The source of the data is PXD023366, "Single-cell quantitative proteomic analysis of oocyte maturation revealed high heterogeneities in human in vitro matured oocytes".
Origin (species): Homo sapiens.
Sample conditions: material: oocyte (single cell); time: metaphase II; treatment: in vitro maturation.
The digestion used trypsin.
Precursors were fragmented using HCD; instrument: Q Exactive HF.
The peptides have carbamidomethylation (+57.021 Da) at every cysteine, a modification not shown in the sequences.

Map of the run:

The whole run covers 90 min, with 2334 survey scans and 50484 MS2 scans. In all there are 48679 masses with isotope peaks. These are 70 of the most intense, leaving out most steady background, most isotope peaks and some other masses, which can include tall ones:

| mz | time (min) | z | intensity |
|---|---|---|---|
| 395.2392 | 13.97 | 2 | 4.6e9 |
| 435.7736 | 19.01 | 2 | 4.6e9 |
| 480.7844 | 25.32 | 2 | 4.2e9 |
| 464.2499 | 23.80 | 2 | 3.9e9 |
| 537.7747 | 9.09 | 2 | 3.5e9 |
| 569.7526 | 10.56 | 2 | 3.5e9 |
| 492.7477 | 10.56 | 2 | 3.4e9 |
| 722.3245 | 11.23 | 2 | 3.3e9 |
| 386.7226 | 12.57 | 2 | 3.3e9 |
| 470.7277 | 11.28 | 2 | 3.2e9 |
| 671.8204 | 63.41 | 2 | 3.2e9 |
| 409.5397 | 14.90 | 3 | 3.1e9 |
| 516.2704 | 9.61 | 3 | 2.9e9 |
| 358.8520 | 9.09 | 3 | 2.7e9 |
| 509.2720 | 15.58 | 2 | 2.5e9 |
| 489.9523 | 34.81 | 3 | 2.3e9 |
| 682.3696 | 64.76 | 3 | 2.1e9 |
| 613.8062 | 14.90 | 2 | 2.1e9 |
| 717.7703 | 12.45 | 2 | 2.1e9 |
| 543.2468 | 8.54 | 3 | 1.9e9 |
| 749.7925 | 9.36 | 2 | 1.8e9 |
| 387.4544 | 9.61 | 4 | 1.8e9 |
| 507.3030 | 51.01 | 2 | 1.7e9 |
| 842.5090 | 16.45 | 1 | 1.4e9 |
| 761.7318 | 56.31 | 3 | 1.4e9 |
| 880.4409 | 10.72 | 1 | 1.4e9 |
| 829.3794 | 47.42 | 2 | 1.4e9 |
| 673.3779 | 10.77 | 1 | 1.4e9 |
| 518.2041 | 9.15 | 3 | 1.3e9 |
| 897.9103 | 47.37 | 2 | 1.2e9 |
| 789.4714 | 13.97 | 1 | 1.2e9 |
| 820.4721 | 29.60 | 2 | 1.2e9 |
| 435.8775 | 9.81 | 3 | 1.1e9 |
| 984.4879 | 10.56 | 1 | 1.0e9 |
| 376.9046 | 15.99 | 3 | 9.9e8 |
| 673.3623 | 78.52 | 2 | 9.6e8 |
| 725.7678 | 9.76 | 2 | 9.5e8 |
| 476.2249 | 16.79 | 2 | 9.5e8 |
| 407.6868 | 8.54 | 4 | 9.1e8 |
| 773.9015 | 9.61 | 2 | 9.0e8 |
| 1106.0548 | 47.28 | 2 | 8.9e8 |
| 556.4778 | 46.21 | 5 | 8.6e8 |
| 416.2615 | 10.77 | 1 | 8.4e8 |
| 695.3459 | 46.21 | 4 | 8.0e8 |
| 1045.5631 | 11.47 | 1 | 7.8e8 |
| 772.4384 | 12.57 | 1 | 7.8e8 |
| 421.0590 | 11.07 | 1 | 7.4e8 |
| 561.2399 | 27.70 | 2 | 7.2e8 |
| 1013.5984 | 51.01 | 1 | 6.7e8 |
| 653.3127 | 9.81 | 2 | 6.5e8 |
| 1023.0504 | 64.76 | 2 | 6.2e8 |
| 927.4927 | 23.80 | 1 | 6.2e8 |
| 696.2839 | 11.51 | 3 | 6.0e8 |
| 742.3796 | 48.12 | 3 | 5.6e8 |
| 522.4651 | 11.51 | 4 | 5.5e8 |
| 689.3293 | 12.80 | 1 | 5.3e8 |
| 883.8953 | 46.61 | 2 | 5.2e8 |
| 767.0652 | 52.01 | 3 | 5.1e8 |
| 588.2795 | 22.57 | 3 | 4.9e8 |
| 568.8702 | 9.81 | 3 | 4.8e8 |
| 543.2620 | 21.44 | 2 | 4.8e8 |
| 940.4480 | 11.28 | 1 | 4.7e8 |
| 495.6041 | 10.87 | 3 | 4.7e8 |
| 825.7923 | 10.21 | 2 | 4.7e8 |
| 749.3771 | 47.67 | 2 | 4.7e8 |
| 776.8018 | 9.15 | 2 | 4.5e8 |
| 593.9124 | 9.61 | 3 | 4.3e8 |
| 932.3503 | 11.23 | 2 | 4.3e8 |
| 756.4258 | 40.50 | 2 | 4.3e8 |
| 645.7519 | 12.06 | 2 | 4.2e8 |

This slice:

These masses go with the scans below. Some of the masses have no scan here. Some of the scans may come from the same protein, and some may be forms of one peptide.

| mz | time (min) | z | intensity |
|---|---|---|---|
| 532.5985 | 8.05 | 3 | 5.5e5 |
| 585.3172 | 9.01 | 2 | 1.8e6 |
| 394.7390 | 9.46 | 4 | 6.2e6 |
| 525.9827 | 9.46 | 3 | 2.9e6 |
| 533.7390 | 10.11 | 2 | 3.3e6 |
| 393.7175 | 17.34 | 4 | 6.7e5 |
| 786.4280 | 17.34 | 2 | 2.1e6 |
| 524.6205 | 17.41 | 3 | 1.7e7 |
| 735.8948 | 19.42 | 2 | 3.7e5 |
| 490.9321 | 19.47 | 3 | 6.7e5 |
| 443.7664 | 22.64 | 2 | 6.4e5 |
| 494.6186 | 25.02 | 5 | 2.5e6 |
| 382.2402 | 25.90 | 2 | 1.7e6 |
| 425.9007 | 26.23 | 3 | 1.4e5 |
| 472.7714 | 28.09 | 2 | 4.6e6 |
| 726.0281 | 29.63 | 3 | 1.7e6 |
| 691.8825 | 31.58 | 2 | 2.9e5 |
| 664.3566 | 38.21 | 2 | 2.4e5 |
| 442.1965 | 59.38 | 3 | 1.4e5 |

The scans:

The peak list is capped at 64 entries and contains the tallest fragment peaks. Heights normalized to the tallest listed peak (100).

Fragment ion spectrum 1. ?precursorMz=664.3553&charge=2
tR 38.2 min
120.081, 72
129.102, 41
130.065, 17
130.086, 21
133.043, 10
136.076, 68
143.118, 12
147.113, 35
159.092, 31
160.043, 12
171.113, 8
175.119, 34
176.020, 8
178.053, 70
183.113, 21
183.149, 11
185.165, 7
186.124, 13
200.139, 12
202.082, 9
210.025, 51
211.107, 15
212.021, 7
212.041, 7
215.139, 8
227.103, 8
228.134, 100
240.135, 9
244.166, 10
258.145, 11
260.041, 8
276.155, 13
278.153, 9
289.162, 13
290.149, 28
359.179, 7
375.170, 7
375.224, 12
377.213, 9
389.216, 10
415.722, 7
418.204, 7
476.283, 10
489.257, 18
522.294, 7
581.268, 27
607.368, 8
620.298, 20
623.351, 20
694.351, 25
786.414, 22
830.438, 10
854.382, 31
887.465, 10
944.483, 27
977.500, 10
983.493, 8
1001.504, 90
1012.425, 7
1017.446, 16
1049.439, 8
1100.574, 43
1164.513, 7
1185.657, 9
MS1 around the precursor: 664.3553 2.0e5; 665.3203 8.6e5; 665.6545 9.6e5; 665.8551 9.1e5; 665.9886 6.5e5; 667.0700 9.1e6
Leading candidate: LNVGGTYFVTTR (confidence 0.99)
Fragment annotation: Imm-F 120.081 | Imm-Y 136.076 | y1 175.119 | a2 200.139 | b2-NH3 211.107 | b2 228.134 | y3 377.213 | y4 476.283 | y5 623.351 | y6 786.414 | y7 887.465 | y8 944.483 | y9-H2O 983.493 | y9 1001.504 | y10 1100.574
Looks chimeric with: LTHHMPLFYCLYENR, charge 3, m/z 665.32; its peaks: b2 215.139 | y2 289.162 | y3 418.204 | b4 489.257 | y4 581.268 | b5 620.298 | y5 694.351 | b7 830.438 | y6 854.382 | b8 977.500 | y7 1017.446 | y8 1164.513

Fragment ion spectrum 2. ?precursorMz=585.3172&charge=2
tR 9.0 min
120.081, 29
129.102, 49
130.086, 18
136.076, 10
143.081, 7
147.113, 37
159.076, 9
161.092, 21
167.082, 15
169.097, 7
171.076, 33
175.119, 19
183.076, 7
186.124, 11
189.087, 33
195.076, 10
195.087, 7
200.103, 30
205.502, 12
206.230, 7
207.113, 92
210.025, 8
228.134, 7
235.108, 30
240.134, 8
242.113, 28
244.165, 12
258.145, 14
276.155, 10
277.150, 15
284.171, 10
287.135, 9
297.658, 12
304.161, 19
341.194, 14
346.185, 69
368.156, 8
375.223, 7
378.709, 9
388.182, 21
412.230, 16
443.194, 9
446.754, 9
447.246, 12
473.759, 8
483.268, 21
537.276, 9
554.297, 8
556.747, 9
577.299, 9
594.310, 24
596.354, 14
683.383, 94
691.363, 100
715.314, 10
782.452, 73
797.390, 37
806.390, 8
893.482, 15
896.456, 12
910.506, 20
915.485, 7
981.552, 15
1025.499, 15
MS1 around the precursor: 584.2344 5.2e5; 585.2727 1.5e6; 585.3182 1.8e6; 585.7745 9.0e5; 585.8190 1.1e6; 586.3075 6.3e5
Leading candidate: TSAQVSLAAGHK (confidence 0.99)
Fragment annotation: y1-H2O 129.102 | y1-NH3 130.086 | y1 147.113 | a2 161.092 | b2-H2O 171.076 | b2 189.087 | int(AAG) 200.103 | b3-H2O 242.113 | y2 284.171 | int(SAQ) 287.135 | y3 341.194 | b4 388.182 | y4 412.230 | y9-H2O 2+ 446.754 | y9-NH3 2+ 447.246 | y5 483.268 | y6 596.354 | y7 683.383 | y8 782.452 | y9-NH3 893.482 | y9 910.506 | y10 981.552

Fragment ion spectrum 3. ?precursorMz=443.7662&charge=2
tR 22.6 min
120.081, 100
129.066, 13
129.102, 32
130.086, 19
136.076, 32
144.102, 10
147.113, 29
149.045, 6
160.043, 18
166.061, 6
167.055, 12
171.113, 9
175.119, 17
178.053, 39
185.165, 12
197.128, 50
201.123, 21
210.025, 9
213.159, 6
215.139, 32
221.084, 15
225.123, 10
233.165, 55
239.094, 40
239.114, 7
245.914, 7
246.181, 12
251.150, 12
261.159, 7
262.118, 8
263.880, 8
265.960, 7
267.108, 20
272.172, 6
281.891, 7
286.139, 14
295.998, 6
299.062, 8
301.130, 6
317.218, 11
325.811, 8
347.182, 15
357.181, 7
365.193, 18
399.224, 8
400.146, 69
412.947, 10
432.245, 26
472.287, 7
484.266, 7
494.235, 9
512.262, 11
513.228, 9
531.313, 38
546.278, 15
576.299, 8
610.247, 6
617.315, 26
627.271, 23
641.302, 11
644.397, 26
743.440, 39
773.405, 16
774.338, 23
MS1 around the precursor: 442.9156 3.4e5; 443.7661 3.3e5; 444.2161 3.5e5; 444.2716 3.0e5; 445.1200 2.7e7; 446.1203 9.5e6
Leading candidate: EIIVDAVK (confidence 0.99)
Fragment annotation: y1-H2O 129.102 | y1-NH3 130.086 | y1 147.113 | a2 215.139 | b2-H2O 225.123 | y2 246.181 | y3 317.218 | y4 432.245 | y5 531.313 | y6 644.397
Looks chimeric with: LFNIHED, charge 2, m/z 444.22; its peaks: b2 261.159 | y3 400.146 | y4 513.228 | y5 627.271 | y6 774.338

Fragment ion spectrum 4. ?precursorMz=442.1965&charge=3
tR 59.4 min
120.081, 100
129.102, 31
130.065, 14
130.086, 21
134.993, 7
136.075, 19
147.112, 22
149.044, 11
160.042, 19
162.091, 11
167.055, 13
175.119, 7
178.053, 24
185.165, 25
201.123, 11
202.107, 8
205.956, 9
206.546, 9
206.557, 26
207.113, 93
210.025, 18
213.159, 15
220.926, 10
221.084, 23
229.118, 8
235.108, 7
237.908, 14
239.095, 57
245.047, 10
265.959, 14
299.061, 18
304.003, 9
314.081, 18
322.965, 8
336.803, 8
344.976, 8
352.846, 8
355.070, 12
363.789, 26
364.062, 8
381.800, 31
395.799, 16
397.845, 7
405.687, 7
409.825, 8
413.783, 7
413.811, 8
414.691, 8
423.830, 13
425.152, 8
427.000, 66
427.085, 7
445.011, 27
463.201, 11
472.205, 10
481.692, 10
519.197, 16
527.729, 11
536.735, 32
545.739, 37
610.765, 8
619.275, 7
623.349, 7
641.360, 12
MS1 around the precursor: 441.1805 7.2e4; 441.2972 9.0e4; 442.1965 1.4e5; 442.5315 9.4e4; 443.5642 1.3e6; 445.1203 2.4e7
Leading candidate: SFFDNISSELK with a calcium ion in place of two protons (+37.947 Da); the site is not settled (confidence 0.90)
Fragment annotation: Imm-F 120.081 | y1-H2O 129.102 | y1-NH3 130.086 | y1 147.112 | a2 207.113 | b2 235.108 | y7-H2O 2+ 405.687 | y7 2+ 414.691 | y8-H2O 2+ 463.201 | y8 2+ 472.205 | y9-H2O 2+ 536.735 | y9 2+ 545.739 | y10-NH3 2+ 610.765 | y10 2+ 619.275

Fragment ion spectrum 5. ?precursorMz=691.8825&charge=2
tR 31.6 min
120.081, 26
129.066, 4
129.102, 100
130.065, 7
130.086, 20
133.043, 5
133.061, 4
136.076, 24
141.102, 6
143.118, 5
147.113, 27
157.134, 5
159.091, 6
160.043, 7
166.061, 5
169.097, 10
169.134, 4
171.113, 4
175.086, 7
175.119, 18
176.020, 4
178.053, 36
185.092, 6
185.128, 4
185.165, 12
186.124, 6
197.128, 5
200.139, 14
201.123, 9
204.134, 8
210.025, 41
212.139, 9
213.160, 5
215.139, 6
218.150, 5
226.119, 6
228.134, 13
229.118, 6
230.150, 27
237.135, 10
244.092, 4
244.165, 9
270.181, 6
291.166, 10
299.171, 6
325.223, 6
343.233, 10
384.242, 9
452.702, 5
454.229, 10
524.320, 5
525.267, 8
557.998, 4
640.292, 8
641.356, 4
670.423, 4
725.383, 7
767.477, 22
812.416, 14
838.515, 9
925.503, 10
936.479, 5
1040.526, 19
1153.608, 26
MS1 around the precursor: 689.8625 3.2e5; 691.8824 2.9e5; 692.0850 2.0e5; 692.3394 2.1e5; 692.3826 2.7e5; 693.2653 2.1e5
Leading candidate: TKLDLSSLAYSGK (confidence 0.99)
Fragment annotation: y1-H2O 129.102 | y1-NH3 130.086 | Imm-Y 136.076 | y1 147.113 | y2-H2O 186.124 | y2 204.134 | b2-H2O 212.139 | b2 230.150 | y3 291.166 | b3-H2O 325.223 | b3 343.233 | y4 454.229 | y5 525.267 | y12 2+ 641.356 | y7 725.383 | y8 812.416 | y9 925.503 | y10 1040.526 | y11 1153.608

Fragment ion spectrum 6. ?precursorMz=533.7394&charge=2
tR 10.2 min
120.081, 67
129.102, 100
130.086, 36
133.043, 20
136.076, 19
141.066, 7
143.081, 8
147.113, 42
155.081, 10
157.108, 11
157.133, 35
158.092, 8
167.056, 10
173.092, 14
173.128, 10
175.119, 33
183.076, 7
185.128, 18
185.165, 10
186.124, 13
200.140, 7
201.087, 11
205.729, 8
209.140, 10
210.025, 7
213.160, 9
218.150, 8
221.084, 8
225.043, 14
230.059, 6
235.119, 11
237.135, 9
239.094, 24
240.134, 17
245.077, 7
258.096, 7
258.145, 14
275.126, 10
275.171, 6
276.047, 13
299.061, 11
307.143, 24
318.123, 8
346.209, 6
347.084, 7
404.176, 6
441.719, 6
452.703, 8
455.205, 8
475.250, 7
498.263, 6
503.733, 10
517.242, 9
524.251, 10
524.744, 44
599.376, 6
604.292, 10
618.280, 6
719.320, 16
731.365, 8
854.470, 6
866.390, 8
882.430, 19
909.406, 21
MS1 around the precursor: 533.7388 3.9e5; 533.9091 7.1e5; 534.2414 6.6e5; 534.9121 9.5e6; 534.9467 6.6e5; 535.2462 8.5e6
Leading candidate: EAFDEEAQK (confidence 0.99)
Fragment annotation: Imm-F 120.081 | y1-H2O 129.102 | y1-NH3 130.086 | y1 147.113 | a2 173.092 | b2-H2O 183.076 | b2 201.087 | y2-NH3 258.145 | y2 275.171 | y3 346.209 | y4 475.250 | y5 604.292 | y6 719.320 | y7 866.390

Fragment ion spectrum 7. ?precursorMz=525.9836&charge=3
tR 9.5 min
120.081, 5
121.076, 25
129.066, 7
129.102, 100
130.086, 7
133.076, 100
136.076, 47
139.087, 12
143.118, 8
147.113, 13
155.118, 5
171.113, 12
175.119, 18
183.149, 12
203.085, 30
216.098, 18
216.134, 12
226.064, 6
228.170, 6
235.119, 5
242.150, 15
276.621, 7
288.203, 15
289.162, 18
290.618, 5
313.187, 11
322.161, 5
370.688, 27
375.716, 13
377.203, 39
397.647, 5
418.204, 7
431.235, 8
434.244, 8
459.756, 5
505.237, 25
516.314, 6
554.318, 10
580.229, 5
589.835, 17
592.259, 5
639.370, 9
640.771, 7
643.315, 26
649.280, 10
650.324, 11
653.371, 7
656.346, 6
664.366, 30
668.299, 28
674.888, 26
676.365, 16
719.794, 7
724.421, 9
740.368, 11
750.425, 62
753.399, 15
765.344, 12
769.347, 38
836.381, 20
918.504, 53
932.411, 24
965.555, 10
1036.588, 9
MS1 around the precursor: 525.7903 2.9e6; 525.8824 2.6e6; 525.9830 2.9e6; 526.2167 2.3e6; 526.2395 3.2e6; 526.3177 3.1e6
Leading candidate: KVAVAAASKPHVEIR (confidence 0.99)
Fragment annotation: y1 175.119 | b2 228.170 | y2 288.203 | y6 2+ 375.716 | y4 516.314 | y10 2+ 554.318 | y11 2+ 589.835 | y12 2+ 639.370 | y5 653.371 | y13 2+ 674.888 | y14 2+ 724.421 | y6 750.425 | y8 965.555 | y9 1036.588

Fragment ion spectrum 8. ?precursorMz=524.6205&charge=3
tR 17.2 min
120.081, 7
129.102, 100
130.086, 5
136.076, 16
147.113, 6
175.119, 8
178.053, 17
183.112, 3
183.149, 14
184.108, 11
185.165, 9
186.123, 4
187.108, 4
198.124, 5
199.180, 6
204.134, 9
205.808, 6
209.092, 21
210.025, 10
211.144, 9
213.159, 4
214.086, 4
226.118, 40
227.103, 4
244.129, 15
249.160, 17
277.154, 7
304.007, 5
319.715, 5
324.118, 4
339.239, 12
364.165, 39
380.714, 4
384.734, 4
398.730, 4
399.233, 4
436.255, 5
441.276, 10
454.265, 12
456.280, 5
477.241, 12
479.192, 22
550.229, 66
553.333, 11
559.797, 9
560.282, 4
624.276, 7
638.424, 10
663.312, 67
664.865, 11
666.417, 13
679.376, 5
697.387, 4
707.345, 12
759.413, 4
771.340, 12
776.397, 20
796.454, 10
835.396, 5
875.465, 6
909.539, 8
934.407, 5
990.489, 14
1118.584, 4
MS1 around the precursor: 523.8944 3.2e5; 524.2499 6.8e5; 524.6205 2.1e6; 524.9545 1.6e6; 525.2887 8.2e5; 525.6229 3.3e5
Leading candidate: DKPLKDVIIADCGK (confidence 0.99)
Fragment annotation: y1-H2O 129.102 | y1-NH3 130.086 | y1 147.113 | int(PL-CO) 183.149 | int(VI-CO) 185.165 | y2-H2O 186.123 | y2-NH3 187.108 | y2 204.134 | int(PL) 211.144 | int(VI) 213.159 | b2-H2O 226.118 | b2-NH3 227.103 | b2 244.129 | int(KPL) 339.239 | y3 364.165 | b7 2+ 398.730 | b4-H2O 436.255 | b4 454.265 | int(LKDV) 456.280 | y4 479.192 | y5 550.229 | int(PLKDV) 553.333 | y10 2+ 559.797 | y6 663.312 | y12 2+ 664.865 | int(PLKDVI) 666.417 | b6-H2O 679.376 | b6 697.387 | y7 776.397 | b7 796.454 | y8 875.465 | b8 909.539 | y9 990.489 | y10 1118.584

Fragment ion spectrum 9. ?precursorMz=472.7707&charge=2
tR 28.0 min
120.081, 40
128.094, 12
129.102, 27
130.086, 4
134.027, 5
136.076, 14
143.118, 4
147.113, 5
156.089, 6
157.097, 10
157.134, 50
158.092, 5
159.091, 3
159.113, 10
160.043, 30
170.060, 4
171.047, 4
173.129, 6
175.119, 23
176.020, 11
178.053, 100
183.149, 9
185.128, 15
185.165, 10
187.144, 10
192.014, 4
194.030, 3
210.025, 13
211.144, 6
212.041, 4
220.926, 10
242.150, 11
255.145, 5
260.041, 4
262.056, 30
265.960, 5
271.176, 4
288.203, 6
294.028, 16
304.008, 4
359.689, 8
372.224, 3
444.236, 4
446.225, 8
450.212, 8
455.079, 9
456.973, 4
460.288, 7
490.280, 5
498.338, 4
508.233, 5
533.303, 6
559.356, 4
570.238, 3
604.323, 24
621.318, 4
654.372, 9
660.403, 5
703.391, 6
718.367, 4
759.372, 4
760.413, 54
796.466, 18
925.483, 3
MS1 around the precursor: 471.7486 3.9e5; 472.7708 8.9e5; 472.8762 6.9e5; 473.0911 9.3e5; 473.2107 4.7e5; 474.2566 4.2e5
Leading candidate: ALGVNAMLR (confidence 0.99)
Fragment annotation: a2 157.134 | y1-NH3 158.092 | y1 175.119 | b2 185.128 | b3 242.150 | y2-NH3 271.176 | y2 288.203 | y4 490.280 | y5 604.323 | y6 703.391 | y7 760.413

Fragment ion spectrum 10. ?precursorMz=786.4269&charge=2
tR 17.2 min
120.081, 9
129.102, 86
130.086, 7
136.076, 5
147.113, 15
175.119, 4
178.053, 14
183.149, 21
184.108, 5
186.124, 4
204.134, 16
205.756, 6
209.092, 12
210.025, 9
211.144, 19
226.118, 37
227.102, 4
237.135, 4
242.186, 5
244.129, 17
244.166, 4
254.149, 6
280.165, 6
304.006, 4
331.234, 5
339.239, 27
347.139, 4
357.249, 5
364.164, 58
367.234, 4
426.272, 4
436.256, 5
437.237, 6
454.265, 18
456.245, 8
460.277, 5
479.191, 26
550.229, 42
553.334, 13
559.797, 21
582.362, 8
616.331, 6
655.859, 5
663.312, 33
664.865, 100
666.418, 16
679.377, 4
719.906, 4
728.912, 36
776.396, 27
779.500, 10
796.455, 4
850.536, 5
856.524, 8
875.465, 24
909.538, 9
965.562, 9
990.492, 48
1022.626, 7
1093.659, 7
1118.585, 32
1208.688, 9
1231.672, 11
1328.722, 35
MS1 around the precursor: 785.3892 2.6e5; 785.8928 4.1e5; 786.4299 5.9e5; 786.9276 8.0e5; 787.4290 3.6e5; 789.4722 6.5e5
The same neutral mass as scan 8, at another charge and at about the same time. Shared peaks include that scan's y5, y6, y7, y8, y9, y10, y10 2+ and y12 2+.
Leading candidate: DKPLKDVIIADCGK (confidence 0.99)
Fragment annotation: y1-H2O 129.102 | y1-NH3 130.086 | y1 147.113 | int(PL-CO) 183.149 | y2-H2O 186.124 | y2 204.134 | int(PL) 211.144 | b2-H2O 226.118 | b2-NH3 227.102 | int(LK) 242.186 | b2 244.129 | int(KPL) 339.239 | y3-NH3 347.139 | y3 364.164 | a4 426.272 | b4-H2O 436.256 | b4-NH3 437.237 | b4 454.265 | y4 479.191 | y5 550.229 | int(PLKDV) 553.334 | y10 2+ 559.797 | b5 582.362 | y12-H2O 2+ 655.859 | y6 663.312 | y12 2+ 664.865 | int(PLKDVI) 666.418 | b6-H2O 679.377 | y13-H2O 2+ 719.906 | y13 2+ 728.912 | y7 776.396 | b7 796.455 | y8 875.465 | b8 909.538 | y9 990.492 | b9 1022.626 | b10 1093.659 | y10 1118.585 | b11 1208.688 | y11 1231.672 | y12 1328.722

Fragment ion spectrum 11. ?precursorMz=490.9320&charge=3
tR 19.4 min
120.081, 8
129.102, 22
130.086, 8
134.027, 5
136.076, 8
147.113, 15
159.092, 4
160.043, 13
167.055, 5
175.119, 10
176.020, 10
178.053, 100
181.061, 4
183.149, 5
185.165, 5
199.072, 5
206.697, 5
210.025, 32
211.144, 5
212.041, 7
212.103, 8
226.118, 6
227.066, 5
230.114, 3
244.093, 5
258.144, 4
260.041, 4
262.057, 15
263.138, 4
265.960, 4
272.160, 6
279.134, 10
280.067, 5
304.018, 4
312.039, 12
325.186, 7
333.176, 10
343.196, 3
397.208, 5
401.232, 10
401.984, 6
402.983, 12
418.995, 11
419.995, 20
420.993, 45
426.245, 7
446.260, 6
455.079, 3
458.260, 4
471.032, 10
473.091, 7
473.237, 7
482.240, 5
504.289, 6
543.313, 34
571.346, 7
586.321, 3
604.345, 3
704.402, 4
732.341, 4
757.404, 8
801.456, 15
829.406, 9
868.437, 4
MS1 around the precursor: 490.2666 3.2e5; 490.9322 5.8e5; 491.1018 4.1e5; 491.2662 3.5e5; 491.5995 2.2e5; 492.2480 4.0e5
Leading candidate: DKTQLQDVPLGEK (confidence 0.99)
Fragment annotation: y1-H2O 129.102 | y1-NH3 130.086 | y1 147.113 | b2-H2O 226.118 | y2-H2O 258.144 | y5 2+ 272.160 | y3 333.176 | y4 446.260 | b4 473.237 | y5 543.313 | b5 586.321 | y7 757.404 | b7 829.406 | y8-NH3 868.437

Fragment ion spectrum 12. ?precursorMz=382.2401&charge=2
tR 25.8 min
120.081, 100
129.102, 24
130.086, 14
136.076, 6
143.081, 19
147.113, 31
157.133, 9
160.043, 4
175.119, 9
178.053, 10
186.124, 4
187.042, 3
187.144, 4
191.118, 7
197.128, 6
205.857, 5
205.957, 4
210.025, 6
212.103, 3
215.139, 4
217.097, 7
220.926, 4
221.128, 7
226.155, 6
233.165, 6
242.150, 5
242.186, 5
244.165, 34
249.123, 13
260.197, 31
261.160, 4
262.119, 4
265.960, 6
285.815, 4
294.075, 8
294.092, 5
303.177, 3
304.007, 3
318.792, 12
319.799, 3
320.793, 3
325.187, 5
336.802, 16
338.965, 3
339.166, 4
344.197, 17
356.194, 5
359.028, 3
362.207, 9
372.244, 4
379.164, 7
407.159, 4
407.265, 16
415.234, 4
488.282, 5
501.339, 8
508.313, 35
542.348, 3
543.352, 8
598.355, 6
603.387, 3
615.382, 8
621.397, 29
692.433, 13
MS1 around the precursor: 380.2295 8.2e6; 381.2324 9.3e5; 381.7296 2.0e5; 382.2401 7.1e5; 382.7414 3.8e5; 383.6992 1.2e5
Leading candidate: AAITFLK (confidence 0.99)
Fragment annotation: Imm-F 120.081 | y1-H2O 129.102 | y1-NH3 130.086 | b2 143.081 | y1 147.113 | int(IT-CO) 187.144 | int(IT-H2O) 197.128 | int(IT) 215.139 | int(TF-CO) 221.128 | int(FL-CO) 233.165 | y2-H2O 242.186 | int(TF) 249.123 | y2 260.197 | int(FL) 261.160 | int(ITF-H2O) 344.197 | int(ITF) 362.207 | y3 407.265 | y4 508.313 | y5-H2O 603.387 | y5 621.397 | y6 692.433

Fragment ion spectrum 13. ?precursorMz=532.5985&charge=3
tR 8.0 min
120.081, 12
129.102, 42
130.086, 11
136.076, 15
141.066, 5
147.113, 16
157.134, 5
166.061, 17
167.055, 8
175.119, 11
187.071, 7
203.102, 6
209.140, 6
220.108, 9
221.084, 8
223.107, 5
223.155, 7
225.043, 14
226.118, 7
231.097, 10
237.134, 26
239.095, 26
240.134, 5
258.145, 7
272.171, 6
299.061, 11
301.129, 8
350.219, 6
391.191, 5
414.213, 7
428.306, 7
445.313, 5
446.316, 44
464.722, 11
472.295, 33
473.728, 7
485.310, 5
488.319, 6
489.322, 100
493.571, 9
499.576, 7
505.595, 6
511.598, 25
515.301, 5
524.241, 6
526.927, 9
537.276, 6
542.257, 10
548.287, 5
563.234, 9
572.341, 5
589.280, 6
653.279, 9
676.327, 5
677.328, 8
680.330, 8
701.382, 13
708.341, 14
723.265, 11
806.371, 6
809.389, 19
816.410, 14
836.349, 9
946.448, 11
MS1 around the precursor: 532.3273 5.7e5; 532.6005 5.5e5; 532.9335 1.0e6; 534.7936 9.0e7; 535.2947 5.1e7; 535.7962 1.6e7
Leading candidate: VHIYHHTGNNTFR (confidence 0.99)
Fragment annotation: Imm-F 120.081 | Imm-Y 136.076 | y1 175.119 | a2 209.140 | b2 237.134 | b3 350.219 | int(HIY) 414.213 | y8-H2O 2+ 464.722 | y8 2+ 473.728 | y12 3+ 499.576 | precursor-NH3 3+ 526.927 | y4 537.276 | y9 2+ 542.257 | y11 2+ 680.330 | y6 708.341 | y7 809.389 | y8 946.448

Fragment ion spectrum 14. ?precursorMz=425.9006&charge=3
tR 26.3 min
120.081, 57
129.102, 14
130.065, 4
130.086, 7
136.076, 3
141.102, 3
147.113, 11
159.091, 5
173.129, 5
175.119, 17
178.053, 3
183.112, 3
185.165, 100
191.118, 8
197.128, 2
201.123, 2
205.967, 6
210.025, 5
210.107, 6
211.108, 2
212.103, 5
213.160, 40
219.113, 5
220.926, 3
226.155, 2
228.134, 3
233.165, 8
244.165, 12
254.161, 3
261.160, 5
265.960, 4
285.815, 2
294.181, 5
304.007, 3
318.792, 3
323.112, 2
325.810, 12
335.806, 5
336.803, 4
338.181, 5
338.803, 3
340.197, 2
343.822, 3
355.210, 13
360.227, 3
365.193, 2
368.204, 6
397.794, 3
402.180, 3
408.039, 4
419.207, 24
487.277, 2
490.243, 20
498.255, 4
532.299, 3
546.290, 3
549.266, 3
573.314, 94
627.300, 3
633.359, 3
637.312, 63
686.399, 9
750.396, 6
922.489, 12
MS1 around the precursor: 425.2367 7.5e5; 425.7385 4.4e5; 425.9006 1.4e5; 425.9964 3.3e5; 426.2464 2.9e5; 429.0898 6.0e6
Leading candidate: RPNFQFLEPK (confidence 0.90)
Fragment annotation: Imm-F 120.081 | y1-H2O 129.102 | y1-NH3 130.086 | y1 147.113 | y2-H2O 226.155 | y2 244.165 | b2 254.161 | b3 368.204 | y5 633.359

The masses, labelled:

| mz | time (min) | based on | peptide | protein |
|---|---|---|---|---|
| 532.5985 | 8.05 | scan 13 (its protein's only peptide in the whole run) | VHIYHHTGNNTFR | ENAH (rests on one peptide) |
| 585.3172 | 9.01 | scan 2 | TSAQVSLAAGHK | VWA5A |
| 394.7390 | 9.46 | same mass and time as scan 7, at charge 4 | KVAVAAASKPHVEIR | CRABP1 |
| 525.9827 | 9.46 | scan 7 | KVAVAAASKPHVEIR | CRABP1 |
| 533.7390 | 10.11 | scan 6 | EAFDEEAQK | NLRP14 |
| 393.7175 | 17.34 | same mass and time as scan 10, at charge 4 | DKPLKDVIIADCGK | PPIB |
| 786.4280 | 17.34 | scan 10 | DKPLKDVIIADCGK | PPIB |
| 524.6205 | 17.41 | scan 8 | DKPLKDVIIADCGK | PPIB |
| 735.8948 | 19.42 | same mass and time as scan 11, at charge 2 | DKTQLQDVPLGEK | KDM1B |
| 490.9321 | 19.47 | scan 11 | DKTQLQDVPLGEK | KDM1B |
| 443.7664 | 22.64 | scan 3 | EIIVDAVK | RRM2B |
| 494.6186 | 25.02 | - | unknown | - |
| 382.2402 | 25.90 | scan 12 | AAITFLK | VWA5A |
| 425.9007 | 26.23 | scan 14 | RPNFQFLEPK | ZAR1L |
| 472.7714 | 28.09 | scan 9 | ALGVNAMLR | CRABP1 |
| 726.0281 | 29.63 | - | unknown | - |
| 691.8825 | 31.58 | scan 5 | TKLDLSSLAYSGK | FXN |
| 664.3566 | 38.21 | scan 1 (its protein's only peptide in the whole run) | LNVGGTYFVTTR | KCTD2 (rests on one peptide) |
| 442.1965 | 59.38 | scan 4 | SFFDNISSELK and a calcium ion in place of two protons (+37.947 Da), position not fixed by the fragments | LSM14B |

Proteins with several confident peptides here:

- Scans 2 and 12: 2 peptides of von Willebrand factor A domain-containing protein 5A (VWA5A, O00534). These scans cover residues 212-223 and 770-776 of its 786 residues.
- Scans 7 and 9: 2 peptides of Cellular retinoic acid-binding protein 1 (CRABP1, P29762). These scans cover residues 22-45 of its 137 residues.